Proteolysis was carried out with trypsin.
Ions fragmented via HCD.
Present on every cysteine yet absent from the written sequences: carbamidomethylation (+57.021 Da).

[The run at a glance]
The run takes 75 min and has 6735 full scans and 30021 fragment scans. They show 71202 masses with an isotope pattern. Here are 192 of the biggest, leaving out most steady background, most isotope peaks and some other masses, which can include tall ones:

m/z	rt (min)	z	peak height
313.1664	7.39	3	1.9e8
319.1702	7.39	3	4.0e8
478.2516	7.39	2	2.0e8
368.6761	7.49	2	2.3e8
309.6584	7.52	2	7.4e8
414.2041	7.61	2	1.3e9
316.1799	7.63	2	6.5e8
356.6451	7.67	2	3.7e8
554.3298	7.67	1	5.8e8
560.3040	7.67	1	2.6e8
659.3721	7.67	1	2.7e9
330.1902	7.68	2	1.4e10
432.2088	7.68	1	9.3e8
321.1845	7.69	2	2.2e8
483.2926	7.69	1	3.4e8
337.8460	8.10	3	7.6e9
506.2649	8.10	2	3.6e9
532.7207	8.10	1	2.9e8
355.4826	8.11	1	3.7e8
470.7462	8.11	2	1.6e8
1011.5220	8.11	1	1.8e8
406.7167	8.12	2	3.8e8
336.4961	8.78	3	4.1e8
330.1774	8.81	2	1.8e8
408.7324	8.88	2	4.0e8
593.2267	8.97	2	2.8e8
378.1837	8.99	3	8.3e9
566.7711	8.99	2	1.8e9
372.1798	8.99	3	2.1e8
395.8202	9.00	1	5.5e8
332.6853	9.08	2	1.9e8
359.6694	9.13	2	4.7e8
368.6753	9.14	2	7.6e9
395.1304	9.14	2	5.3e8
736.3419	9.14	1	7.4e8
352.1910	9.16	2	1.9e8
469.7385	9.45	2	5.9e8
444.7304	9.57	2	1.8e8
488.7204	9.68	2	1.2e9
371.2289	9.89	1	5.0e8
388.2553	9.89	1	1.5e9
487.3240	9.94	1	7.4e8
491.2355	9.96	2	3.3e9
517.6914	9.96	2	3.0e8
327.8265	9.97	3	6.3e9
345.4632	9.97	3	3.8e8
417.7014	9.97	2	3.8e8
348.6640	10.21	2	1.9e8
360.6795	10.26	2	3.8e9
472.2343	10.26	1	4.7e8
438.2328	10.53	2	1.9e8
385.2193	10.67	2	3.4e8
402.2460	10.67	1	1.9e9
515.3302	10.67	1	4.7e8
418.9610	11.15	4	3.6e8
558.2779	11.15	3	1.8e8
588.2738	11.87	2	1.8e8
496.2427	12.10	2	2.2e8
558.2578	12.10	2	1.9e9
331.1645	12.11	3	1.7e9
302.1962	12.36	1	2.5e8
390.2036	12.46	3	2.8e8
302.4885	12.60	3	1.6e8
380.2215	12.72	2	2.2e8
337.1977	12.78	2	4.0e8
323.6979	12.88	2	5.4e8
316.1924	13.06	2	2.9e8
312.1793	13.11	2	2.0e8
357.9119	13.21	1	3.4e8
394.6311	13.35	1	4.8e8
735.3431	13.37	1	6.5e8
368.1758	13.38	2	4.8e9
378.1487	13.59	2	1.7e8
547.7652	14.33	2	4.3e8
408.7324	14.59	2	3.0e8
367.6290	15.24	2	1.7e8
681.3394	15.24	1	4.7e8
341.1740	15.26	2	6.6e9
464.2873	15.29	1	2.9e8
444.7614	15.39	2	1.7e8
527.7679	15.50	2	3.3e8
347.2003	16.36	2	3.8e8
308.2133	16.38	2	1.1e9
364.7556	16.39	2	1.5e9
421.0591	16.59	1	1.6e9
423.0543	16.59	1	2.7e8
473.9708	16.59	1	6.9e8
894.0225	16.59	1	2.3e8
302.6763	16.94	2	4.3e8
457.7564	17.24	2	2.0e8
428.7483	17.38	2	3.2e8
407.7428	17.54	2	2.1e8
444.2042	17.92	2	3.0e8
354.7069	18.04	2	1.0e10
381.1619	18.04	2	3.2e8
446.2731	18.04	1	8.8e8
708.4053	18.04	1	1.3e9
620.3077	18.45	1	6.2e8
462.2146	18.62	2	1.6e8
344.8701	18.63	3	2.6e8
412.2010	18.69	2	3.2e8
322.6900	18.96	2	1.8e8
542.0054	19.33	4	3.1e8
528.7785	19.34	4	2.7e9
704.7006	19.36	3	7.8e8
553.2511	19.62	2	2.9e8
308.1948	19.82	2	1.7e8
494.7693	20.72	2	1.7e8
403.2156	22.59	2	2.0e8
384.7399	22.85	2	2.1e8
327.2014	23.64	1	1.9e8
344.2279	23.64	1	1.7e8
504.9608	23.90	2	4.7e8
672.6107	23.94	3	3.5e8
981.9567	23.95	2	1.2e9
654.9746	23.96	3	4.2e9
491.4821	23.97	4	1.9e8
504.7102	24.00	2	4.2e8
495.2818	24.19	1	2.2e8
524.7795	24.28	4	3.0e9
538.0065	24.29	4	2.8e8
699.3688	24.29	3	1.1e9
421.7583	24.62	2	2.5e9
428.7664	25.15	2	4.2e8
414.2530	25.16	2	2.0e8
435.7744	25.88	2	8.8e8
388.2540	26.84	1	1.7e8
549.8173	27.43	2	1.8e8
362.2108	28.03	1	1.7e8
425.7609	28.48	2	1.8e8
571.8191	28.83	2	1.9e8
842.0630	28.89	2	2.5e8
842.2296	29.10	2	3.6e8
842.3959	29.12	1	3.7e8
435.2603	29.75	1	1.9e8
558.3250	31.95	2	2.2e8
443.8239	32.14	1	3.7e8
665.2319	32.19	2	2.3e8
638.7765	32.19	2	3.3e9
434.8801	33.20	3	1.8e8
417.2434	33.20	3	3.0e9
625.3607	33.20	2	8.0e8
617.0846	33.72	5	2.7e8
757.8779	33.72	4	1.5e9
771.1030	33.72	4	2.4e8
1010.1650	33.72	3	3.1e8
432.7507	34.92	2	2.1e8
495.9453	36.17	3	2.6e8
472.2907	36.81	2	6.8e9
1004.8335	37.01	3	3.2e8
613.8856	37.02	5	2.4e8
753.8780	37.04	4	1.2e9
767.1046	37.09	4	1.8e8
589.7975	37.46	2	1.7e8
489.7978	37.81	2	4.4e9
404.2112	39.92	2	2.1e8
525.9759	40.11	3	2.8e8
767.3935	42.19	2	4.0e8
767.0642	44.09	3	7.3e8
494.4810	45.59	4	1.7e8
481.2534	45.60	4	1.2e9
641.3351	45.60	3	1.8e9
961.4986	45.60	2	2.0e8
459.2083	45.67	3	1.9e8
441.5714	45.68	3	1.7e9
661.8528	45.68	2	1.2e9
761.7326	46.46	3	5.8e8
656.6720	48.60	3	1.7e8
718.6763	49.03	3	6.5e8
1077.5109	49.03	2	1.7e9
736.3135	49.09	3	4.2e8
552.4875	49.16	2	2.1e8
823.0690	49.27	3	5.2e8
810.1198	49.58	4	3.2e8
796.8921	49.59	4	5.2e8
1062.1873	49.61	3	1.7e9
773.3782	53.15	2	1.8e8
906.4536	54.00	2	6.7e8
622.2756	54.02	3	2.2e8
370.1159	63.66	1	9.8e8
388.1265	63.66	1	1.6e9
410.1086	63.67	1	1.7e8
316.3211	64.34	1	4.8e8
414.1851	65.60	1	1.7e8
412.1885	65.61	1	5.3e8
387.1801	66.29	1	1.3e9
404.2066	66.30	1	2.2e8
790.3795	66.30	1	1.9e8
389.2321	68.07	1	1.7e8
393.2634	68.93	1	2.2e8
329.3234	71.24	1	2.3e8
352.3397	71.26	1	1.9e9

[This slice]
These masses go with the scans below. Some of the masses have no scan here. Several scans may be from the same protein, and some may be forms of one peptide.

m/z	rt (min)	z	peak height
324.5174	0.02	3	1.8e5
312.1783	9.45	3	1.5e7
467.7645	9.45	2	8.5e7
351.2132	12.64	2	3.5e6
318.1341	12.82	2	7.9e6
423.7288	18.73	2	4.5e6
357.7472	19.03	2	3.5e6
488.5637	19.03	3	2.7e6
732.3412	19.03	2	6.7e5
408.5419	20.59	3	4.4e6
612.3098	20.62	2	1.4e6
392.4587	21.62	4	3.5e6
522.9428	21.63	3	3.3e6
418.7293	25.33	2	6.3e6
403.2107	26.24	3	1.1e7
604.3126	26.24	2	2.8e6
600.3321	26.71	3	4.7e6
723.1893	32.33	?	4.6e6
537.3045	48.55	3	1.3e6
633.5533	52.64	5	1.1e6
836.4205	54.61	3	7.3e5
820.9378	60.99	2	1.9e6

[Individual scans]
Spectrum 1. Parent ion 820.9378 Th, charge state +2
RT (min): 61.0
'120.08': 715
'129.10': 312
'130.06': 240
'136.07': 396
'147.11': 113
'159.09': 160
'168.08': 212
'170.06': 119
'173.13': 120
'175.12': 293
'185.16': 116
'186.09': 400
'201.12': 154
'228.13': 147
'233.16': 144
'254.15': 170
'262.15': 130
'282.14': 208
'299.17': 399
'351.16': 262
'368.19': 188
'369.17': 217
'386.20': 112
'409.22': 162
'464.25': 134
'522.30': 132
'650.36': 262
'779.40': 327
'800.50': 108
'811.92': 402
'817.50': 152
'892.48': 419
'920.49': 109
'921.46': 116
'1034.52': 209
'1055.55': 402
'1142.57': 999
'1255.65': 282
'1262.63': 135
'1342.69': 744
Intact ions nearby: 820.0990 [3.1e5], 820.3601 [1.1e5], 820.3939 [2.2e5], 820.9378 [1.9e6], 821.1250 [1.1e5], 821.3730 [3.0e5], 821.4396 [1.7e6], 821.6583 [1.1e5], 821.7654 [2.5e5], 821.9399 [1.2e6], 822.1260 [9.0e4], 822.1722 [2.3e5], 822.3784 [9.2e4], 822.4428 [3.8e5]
Annotation:
- 175.12: y1 +R
- 262.15: y2 +S
- 409.22: y3 +F
- 522.30: y4 +L
- 650.36: y5 +Q
- 779.40: y6 +E
- 892.48: y7 +L
- 1055.55: y8 +Y
- 1142.57: y9 +S
- 1255.65: y10 +L
- 1342.69: y11 +S
- 186.09: b2 +QG
- 299.17: b3 +I
- 386.20: b4 +S
- 168.08: b2-H2O
- 282.14: b3-NH3
- 368.19: b4-H2O
- 369.17: b4-NH3
- 811.92: precursor-H2O 2+
- 173.13: IS-CO internal
- 201.12: IS internal
- 120.08: F immonium
- 136.07: Y immonium
Peptide matches:
- QGISLSYLEQLFSR	99%

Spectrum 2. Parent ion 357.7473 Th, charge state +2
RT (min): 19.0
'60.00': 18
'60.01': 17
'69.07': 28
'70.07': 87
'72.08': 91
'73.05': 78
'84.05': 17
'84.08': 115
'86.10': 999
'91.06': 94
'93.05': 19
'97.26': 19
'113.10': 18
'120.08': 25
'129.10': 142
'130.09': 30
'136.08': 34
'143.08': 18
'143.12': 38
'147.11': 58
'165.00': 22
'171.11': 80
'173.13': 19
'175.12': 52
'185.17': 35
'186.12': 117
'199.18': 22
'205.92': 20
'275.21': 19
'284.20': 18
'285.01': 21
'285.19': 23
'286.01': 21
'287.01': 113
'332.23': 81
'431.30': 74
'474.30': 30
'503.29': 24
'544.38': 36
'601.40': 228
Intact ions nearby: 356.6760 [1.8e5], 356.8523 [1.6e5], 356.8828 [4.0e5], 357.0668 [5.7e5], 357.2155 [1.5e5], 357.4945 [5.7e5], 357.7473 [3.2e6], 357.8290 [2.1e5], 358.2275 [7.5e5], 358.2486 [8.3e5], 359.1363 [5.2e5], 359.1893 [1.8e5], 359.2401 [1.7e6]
Annotation:
- 147.11: y1 +K
- 275.21: y2 +K
- 332.23: y3 +G
- 431.30: y4 +V
- 544.38: y5 +L
- 601.40: y6 +G
- 171.11: b2 +IG
- 284.20: b3 +L
- 129.10: y1-H2O
- 130.09: y1-NH3
- 143.12: a2
- 186.12: GK internal
- 285.19: VGK internal
- 72.08: V immonium
- 84.08: K-NH3 immonium
- 86.10: L/I immonium
Peptide matches:
- IGLVGKK	99%

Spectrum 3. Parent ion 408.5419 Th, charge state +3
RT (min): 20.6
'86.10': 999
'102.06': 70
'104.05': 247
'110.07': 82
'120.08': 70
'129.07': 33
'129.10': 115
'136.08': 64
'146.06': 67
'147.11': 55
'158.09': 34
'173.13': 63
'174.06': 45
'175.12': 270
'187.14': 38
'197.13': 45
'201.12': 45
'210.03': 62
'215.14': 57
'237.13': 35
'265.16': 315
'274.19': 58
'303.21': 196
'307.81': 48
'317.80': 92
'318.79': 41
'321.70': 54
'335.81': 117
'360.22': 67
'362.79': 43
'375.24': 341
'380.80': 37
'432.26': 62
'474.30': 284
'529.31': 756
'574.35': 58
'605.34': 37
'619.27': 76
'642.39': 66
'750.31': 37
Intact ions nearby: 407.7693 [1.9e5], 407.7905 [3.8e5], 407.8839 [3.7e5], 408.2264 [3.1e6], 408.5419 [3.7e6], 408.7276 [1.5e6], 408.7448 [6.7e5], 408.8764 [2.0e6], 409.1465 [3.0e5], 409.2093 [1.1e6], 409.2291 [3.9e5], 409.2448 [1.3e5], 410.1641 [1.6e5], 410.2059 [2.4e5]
Annotation:
- 175.12: y1 +R
- 274.19: y2 +V
- 375.24: y3 +T
- 474.30: y4 +V
- 605.34: y5 +M
- 619.27: b5
- 750.31: b6 +M
- 158.09: y1-NH3
- 102.06: E immonium
- 104.05: M immonium
Peptide matches:
- M[Oxidation]KVDEMVTVR	98%

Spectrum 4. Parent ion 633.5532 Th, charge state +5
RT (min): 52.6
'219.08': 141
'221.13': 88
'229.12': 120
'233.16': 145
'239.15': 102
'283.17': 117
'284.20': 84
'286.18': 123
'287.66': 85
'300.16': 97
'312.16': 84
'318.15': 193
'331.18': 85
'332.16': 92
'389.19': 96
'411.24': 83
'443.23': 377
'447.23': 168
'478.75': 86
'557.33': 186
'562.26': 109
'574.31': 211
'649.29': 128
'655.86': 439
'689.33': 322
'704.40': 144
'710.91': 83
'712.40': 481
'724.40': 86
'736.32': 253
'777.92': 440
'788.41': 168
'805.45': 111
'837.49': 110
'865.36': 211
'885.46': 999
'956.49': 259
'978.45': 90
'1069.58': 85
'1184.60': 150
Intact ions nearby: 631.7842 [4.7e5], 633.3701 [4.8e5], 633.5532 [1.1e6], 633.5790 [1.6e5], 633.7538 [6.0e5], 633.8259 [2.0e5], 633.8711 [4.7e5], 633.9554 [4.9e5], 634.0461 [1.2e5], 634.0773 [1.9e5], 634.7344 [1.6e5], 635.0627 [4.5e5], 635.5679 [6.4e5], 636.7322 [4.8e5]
Annotation:
- 411.24: y3 +HVR
- 574.31: y4 +Y
- 287.66: y4 2+
- 689.33: y5 +D
- 788.41: y6 +V
- 885.46: y7 +P
- 443.23: y7 2+
- 956.49: y8 +A
- 478.75: y8 2+
- 1069.58: y9 +I
- 1184.60: y10 +D
- 284.20: LVA internal
- 286.18: ALT internal
- 300.16: AID internal
- 312.16: PVD internal
Peptide matches:
- AVMALTALAPERIDQLVAIDIAPVDYHVR via the M+3 peak	90%

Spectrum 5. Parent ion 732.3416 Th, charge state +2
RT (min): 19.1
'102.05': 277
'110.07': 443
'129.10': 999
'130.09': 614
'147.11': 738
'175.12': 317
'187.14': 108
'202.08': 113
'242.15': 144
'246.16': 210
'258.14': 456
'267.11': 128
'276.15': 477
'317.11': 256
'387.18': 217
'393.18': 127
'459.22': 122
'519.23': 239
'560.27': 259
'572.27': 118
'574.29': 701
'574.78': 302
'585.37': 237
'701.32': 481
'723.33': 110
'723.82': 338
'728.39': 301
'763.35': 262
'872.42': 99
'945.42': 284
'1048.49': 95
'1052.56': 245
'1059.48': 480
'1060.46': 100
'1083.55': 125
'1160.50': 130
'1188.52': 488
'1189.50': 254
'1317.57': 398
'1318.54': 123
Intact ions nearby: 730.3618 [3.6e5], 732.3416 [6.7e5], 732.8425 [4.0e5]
Annotation:
- 147.11: y1 +K
- 276.15: y2 +E
- 519.23: y4 +NE
- 763.35: y6 +PF
- 1048.49: y8 +RE
- 574.29: y9 2+ +V
- 202.08: b2 +SN
- 317.11: b3 +D
- 701.32: b6 +VRE
- 1059.48: b9 +PFN
- 1188.52: b10 +E
- 1317.57: b11 +E
- 129.10: y1-H2O
- 130.09: y1-NH3
- 258.14: y2-H2O
- 387.18: y3-H2O
- 723.33: precursor-H2O 2+
- 723.82: precursor-NH3 2+
- 102.05: E immonium
Peptide matches:
- SNDVREPFNEEK	99%

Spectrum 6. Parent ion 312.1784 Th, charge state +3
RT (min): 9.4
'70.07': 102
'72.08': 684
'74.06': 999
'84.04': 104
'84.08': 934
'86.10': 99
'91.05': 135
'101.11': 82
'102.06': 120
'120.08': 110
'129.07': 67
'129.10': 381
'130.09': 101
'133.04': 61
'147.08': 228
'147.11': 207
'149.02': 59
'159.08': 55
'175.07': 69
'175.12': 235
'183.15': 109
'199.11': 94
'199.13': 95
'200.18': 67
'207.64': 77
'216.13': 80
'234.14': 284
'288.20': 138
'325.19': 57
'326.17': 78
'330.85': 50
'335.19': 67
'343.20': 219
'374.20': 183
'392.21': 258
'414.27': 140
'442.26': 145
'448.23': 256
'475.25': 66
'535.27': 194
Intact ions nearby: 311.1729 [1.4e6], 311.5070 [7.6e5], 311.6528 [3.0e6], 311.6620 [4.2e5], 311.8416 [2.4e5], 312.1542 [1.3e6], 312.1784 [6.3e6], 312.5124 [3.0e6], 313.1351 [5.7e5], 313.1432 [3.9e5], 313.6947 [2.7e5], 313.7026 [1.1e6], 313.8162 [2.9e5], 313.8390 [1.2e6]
Annotation:
- 147.11: y1 +K
- 74.06: y1 2+
- 234.14: y2 +S
- 335.19: y3 +T
- 392.21: y4 +G
- 343.20: b3 +KVD
- 442.26: b4 +V
- 129.10: y1-H2O
- 130.09: y1-NH3
- 216.13: y2-H2O
- 374.20: y4-H2O
- 475.25: y5-H2O
- 325.19: b3-H2O
- 326.17: b3-NH3
- 101.11: a1
- 200.18: a2
- 414.27: a4
- 159.08: TG internal
- 72.08: V immonium
- 84.08: K-NH3 immonium
Peptide matches:
- KVDVTGTSK	99%

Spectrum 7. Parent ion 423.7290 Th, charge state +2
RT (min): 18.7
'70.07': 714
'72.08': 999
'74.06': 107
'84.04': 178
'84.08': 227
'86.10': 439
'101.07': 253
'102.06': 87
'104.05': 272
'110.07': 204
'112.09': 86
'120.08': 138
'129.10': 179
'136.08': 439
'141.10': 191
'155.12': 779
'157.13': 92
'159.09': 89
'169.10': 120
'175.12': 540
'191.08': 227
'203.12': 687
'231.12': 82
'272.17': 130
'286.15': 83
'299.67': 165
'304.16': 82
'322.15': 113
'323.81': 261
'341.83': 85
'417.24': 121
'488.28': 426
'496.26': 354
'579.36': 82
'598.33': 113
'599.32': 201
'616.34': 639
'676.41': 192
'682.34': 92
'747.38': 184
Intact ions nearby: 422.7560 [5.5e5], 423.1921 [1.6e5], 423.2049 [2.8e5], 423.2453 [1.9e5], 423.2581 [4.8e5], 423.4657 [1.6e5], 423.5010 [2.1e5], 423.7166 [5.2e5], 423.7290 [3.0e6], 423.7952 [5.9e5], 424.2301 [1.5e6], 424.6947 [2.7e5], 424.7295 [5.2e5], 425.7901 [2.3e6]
Annotation:
- 175.12: y1 +R
- 304.16: y2 +E
- 417.24: y3 +L
- 488.28: y4 +A
- 616.34: y5 +Q
- 747.38: y6 +M
- 231.12: b2 +VM
- 286.15: y2-H2O
- 598.33: y5-H2O
- 599.32: y5-NH3
- 299.67: y5-H2O 2+
- 203.12: a2
- 72.08: V immonium
- 84.04: E-H2O immonium
- 86.10: L/I immonium
- 101.07: Q immonium
- 102.06: E immonium
- 104.05: M immonium
- 112.09: R-NH3 immonium
Peptide matches:
- VMQALER	99%

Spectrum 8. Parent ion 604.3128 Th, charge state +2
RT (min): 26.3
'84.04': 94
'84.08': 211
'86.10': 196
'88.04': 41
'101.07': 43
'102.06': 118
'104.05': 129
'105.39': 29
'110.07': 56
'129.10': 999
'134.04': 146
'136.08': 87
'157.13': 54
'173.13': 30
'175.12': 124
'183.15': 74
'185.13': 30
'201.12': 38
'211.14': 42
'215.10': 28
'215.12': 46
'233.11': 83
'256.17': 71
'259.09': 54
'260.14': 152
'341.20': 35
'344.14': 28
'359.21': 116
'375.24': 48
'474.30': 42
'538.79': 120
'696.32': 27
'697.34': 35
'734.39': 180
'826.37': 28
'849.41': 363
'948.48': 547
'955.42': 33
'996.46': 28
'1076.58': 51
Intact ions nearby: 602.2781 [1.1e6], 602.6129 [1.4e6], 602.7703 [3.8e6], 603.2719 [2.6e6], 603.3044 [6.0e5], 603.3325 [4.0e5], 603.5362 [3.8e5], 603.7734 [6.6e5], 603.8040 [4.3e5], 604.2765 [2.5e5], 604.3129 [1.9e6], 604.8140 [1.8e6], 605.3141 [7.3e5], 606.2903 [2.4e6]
Relative to scan 3, this peptide measures about 15.99 Da lighter. The peaks in common include that scan's y1, y3 and y4.
Annotation:
- 175.12: y1 +R
- 375.24: y3 +TV
- 474.30: y4 +V
- 734.39: y6 +EM
- 849.41: y7 +D
- 948.48: y8 +V
- 1076.58: y9 +K
- 538.79: y9 2+
- 260.14: b2 +MK
- 359.21: b3 +V
- 341.20: b3-H2O
- 173.13: VT-CO internal
- 201.12: VT internal
- 215.10: VD internal
- 344.14: VDE internal
- 84.04: E-H2O immonium
- 84.08: K-NH3 immonium
- 88.04: D immonium
- 102.06: E immonium
- 104.05: M immonium
Peptide matches:
- MKVDEMVTVR	99%

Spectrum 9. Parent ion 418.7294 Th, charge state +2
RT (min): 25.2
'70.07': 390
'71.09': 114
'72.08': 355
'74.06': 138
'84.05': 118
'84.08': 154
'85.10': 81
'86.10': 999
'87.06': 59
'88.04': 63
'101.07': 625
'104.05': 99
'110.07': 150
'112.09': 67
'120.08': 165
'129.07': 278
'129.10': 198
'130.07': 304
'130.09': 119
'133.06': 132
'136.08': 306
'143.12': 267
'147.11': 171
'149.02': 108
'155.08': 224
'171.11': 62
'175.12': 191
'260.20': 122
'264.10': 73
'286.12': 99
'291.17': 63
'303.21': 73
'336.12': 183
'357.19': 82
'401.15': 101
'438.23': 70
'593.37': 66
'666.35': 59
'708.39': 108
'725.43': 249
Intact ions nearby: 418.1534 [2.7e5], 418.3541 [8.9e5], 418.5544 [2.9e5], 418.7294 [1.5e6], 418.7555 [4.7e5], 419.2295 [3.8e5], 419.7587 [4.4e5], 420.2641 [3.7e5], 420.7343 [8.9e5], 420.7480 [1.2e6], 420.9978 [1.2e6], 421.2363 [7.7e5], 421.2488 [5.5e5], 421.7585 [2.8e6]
Annotation:
- 147.11: y1 +K
- 260.20: y2 +L
- 593.37: y5 +GYL
- 708.39: y6 +D
- 129.07: b2 +GA
- 129.10: y1-H2O
- 130.09: y1-NH3
- 101.07: a2
- 336.12: DGY internal
- 84.08: K-NH3 immonium
- 86.10: L/I immonium
- 88.04: D immonium
- 136.08: Y immonium
Peptide matches:
- GADGYLLK	98%

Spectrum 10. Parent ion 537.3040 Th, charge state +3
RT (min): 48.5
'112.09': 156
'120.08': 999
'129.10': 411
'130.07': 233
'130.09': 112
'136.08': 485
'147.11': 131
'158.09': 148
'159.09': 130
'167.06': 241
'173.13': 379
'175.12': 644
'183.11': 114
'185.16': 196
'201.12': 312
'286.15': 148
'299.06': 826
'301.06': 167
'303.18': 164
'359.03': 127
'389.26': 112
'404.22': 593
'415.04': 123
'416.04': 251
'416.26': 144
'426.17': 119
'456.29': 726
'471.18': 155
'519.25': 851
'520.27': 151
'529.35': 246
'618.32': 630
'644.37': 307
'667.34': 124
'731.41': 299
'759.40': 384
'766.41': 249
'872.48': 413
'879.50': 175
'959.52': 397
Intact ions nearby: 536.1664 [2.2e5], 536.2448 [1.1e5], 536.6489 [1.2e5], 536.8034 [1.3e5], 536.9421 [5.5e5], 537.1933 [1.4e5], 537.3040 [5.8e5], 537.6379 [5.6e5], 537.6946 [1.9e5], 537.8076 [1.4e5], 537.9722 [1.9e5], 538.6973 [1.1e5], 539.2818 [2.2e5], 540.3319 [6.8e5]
Annotation:
- 175.12: y1 +R
- 303.18: y3 +AG
- 404.22: y4 +T
- 519.25: y5 +D
- 618.32: y6 +V
- 731.41: y7 +L
- 667.34: b5
- 766.41: b6 +V
- 879.50: b7 +L
- 158.09: y1-NH3
- 286.15: y3-NH3
- 426.17: FYD internal
- 112.09: R-NH3 immonium
- 120.08: F immonium
- 136.08: Y immonium
Peptide matches:
- LKFYDVLLVDTAGR	98%
Likely co-fragmented peptide: LSLDDLLQR, charge 2, m/z 536.80; its peaks: b2 201.12, y3 416.26, y4 529.35, y5 644.37, y6 759.40, y7 872.48, y8 959.52

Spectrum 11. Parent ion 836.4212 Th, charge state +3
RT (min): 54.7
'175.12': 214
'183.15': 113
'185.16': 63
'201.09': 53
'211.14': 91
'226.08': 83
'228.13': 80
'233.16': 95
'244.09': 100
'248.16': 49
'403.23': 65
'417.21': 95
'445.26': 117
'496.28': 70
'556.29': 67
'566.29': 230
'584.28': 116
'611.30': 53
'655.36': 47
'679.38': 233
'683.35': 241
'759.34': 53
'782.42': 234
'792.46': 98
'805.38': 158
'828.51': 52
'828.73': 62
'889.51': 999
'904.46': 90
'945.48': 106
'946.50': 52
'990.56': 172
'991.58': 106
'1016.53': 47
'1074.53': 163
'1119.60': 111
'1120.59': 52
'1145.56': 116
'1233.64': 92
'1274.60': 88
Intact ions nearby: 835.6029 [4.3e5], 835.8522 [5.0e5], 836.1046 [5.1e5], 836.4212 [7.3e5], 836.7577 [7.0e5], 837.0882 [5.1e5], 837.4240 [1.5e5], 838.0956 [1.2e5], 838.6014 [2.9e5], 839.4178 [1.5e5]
Annotation:
- 175.12: y1 +R
- 403.23: y3 +ID
- 566.29: y4 +Y
- 679.38: y5 +L
- 792.46: y6 +L
- 889.51: y7 +P
- 445.26: y7 2+
- 990.56: y8 +T
- 1119.60: y9 +E
- 1233.64: y10 +N
- 584.28: b5
- 683.35: b6 +V
- 782.42: b7 +V
- 945.48: b8 +Y
- 1074.53: b9 +E
- 1145.56: b10 +A
- 1274.60: b11 +Q[Deamidated]
- 759.34: b13 2+ +NE
- 233.16: a2
- 556.29: a5
- 183.15: PL-CO internal
- 201.09: EA internal
- 211.14: PL internal
- 244.09: Q[Deamidated]N internal
Peptide matches:
- LFDAHVVYEAQ[Deamidated]NETPLLYIDR	95%

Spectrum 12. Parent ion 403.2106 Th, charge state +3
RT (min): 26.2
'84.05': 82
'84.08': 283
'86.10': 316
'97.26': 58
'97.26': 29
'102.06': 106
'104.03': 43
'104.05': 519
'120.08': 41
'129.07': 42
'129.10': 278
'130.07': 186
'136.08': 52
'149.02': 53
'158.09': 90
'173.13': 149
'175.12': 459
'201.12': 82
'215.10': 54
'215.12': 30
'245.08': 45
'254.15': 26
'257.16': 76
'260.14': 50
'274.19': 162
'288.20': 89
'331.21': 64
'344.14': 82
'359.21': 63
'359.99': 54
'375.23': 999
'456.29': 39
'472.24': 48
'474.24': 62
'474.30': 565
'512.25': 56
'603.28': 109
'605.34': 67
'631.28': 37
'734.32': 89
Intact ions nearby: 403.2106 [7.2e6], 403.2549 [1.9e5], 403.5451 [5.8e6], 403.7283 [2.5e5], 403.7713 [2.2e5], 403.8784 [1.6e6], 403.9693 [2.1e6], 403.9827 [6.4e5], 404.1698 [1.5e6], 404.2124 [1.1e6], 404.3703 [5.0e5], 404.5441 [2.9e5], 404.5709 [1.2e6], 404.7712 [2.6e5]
The same neutral mass as scan 8, at another charge and at about the same time. Shared peaks include scan 8's b2, b3, y1, y3 and y4.
Annotation:
- 175.12: y1 +R
- 274.19: y2 +V
- 375.23: y3 +T
- 474.30: y4 +V
- 605.34: y5 +M
- 260.14: b2 +MK
- 359.21: b3 +V
- 474.24: b4 +D
- 603.28: b5 +E
- 734.32: b6 +M
- 158.09: y1-NH3
- 257.16: y2-NH3
- 456.29: y4-H2O
- 173.13: VT-CO internal
- 201.12: VT internal
- 215.10: VD internal
- 245.08: DE internal
- 344.14: VDE internal
- 472.24: KVDE internal
- 84.05: E-H2O immonium
- 84.08: K-NH3 immonium
- 102.06: E immonium
- 104.05: M immonium
Peptide matches:
- MKVDEMVTVR	98%

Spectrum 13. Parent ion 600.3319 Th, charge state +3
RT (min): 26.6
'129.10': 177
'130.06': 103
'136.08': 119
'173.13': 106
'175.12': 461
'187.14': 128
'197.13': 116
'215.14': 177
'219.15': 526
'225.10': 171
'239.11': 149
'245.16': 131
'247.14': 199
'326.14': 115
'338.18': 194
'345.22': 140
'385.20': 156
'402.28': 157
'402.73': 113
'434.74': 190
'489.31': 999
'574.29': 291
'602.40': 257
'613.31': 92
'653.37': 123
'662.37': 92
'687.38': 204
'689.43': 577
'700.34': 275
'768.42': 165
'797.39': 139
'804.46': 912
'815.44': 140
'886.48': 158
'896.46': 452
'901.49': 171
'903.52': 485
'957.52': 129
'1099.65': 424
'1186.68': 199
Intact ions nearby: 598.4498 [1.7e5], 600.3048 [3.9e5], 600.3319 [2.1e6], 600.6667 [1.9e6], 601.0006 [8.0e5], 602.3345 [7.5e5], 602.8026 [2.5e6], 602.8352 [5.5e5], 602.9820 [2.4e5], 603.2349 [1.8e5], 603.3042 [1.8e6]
Annotation: no assignments
Peptide matches: no confident match

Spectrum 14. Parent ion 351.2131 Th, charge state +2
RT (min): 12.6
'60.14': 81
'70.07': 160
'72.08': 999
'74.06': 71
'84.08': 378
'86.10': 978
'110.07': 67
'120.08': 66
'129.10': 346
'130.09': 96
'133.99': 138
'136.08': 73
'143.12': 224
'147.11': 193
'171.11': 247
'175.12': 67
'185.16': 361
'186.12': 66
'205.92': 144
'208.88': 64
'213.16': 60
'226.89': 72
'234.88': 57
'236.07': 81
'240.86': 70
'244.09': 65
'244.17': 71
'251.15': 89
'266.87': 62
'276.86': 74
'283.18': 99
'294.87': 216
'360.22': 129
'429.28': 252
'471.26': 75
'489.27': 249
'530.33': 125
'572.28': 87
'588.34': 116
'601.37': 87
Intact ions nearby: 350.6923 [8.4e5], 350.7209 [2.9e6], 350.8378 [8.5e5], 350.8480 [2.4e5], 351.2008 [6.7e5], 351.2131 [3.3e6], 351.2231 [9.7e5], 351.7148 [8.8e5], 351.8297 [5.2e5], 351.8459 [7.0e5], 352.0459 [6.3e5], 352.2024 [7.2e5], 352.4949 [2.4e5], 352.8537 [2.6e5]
Annotation:
- 147.11: y1 +K
- 360.22: y4 +GGV
- 489.27: y5 +E
- 588.34: y6 +V
- 213.16: b2 +IV
- 129.10: y1-H2O
- 130.09: y1-NH3
- 471.26: y5-H2O
- 185.16: a2
- 244.09: EGG internal
- 72.08: V immonium
- 84.08: K-NH3 immonium
- 86.10: L/I immonium
Peptide matches:
- IVEGGVK	95%

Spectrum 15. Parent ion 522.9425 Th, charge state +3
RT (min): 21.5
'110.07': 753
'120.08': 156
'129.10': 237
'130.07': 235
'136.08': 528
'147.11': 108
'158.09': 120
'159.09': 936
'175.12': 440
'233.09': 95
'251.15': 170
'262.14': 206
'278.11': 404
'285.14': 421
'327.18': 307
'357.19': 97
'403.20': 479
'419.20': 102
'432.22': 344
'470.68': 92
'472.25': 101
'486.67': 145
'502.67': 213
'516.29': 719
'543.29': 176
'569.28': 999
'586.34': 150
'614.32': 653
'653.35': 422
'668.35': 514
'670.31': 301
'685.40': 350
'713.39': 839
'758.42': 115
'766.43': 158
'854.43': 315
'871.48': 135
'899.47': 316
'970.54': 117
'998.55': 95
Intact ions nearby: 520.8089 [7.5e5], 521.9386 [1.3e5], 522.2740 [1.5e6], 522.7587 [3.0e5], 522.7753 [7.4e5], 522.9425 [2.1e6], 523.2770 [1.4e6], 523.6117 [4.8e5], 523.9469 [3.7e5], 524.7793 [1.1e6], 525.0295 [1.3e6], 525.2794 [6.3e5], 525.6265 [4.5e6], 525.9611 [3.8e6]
Annotation:
- 175.12: y1 +R
- 432.22: y3 +QE
- 569.28: y4 +H
- 285.14: y4 2+
- 668.35: y5 +V
- 854.43: y6 +W
- 472.25: b4
- 543.29: b5 +A
- 614.32: b6 +A
- 713.39: b7 +V
- 899.47: b8 +W
- 998.55: b9 +V
- 158.09: y1-NH3
- 419.20: y6-NH3 2+
- 685.40: a7
- 871.48: a8
- 970.54: a9
- 357.19: AVW internal
- 110.07: H immonium
- 159.09: W immonium
Peptide matches:
- SRVEAAVWVHQER	99%
Likely co-fragmented peptide: YNLHLGGNR, charge 2, m/z 522.27; its peaks: b2 278.11, y4 403.20, y5 516.29, y6 653.35, y7 766.43

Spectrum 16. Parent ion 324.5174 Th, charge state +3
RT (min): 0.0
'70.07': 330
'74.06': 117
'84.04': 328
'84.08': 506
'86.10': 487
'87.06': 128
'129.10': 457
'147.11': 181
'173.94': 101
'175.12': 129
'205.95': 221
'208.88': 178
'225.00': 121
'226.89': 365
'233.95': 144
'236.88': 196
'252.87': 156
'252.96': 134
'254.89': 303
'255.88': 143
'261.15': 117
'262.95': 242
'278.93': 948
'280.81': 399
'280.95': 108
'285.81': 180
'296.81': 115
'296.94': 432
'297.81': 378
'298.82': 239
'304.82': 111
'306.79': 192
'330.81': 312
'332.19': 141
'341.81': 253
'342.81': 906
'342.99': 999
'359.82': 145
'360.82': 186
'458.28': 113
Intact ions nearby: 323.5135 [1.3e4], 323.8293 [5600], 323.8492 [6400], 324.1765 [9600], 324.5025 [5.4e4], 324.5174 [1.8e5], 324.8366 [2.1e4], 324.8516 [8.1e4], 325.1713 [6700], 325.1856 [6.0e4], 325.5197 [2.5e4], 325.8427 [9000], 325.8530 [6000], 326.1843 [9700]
Annotation:
- 147.11: y1 +K
- 74.06: y1 2+
- 261.15: y2 +N
- 332.19: y3 +A
- 129.10: y1-H2O
- 84.04: Q-NH3 immonium
- 84.08: K-NH3 immonium
- 86.10: L/I immonium
- 87.06: N immonium
Peptide matches:
- IRNGQAANK	85%

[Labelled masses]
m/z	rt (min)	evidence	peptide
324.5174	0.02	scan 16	IRNGQAANK
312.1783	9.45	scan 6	KVDVTGTSK
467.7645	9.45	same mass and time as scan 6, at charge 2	KVDVTGTSK
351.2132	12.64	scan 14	IVEGGVK
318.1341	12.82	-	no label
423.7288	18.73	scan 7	VMQALER
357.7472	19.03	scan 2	IGLVGKK
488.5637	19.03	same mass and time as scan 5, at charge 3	SNDVREPFNEEK
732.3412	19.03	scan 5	SNDVREPFNEEK
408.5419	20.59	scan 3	M[Oxidation]KVDEMVTVR
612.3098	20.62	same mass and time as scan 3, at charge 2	M[Oxidation]KVDEMVTVR
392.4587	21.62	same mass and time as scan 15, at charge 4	SRVEAAVWVHQER
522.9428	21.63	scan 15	SRVEAAVWVHQER
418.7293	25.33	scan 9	GADGYLLK
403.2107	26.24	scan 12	MKVDEMVTVR
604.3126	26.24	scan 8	MKVDEMVTVR
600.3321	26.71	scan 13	no label
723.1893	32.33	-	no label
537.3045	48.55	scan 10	LKFYDVLLVDTAGR
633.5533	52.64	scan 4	AVMALTALAPERIDQLVAIDIAPVDYHVR via the M+3 peak
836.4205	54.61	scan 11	LFDAHVVYEAQ[Deamidated]NETPLLYIDR
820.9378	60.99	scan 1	QGISLSYLEQLFSR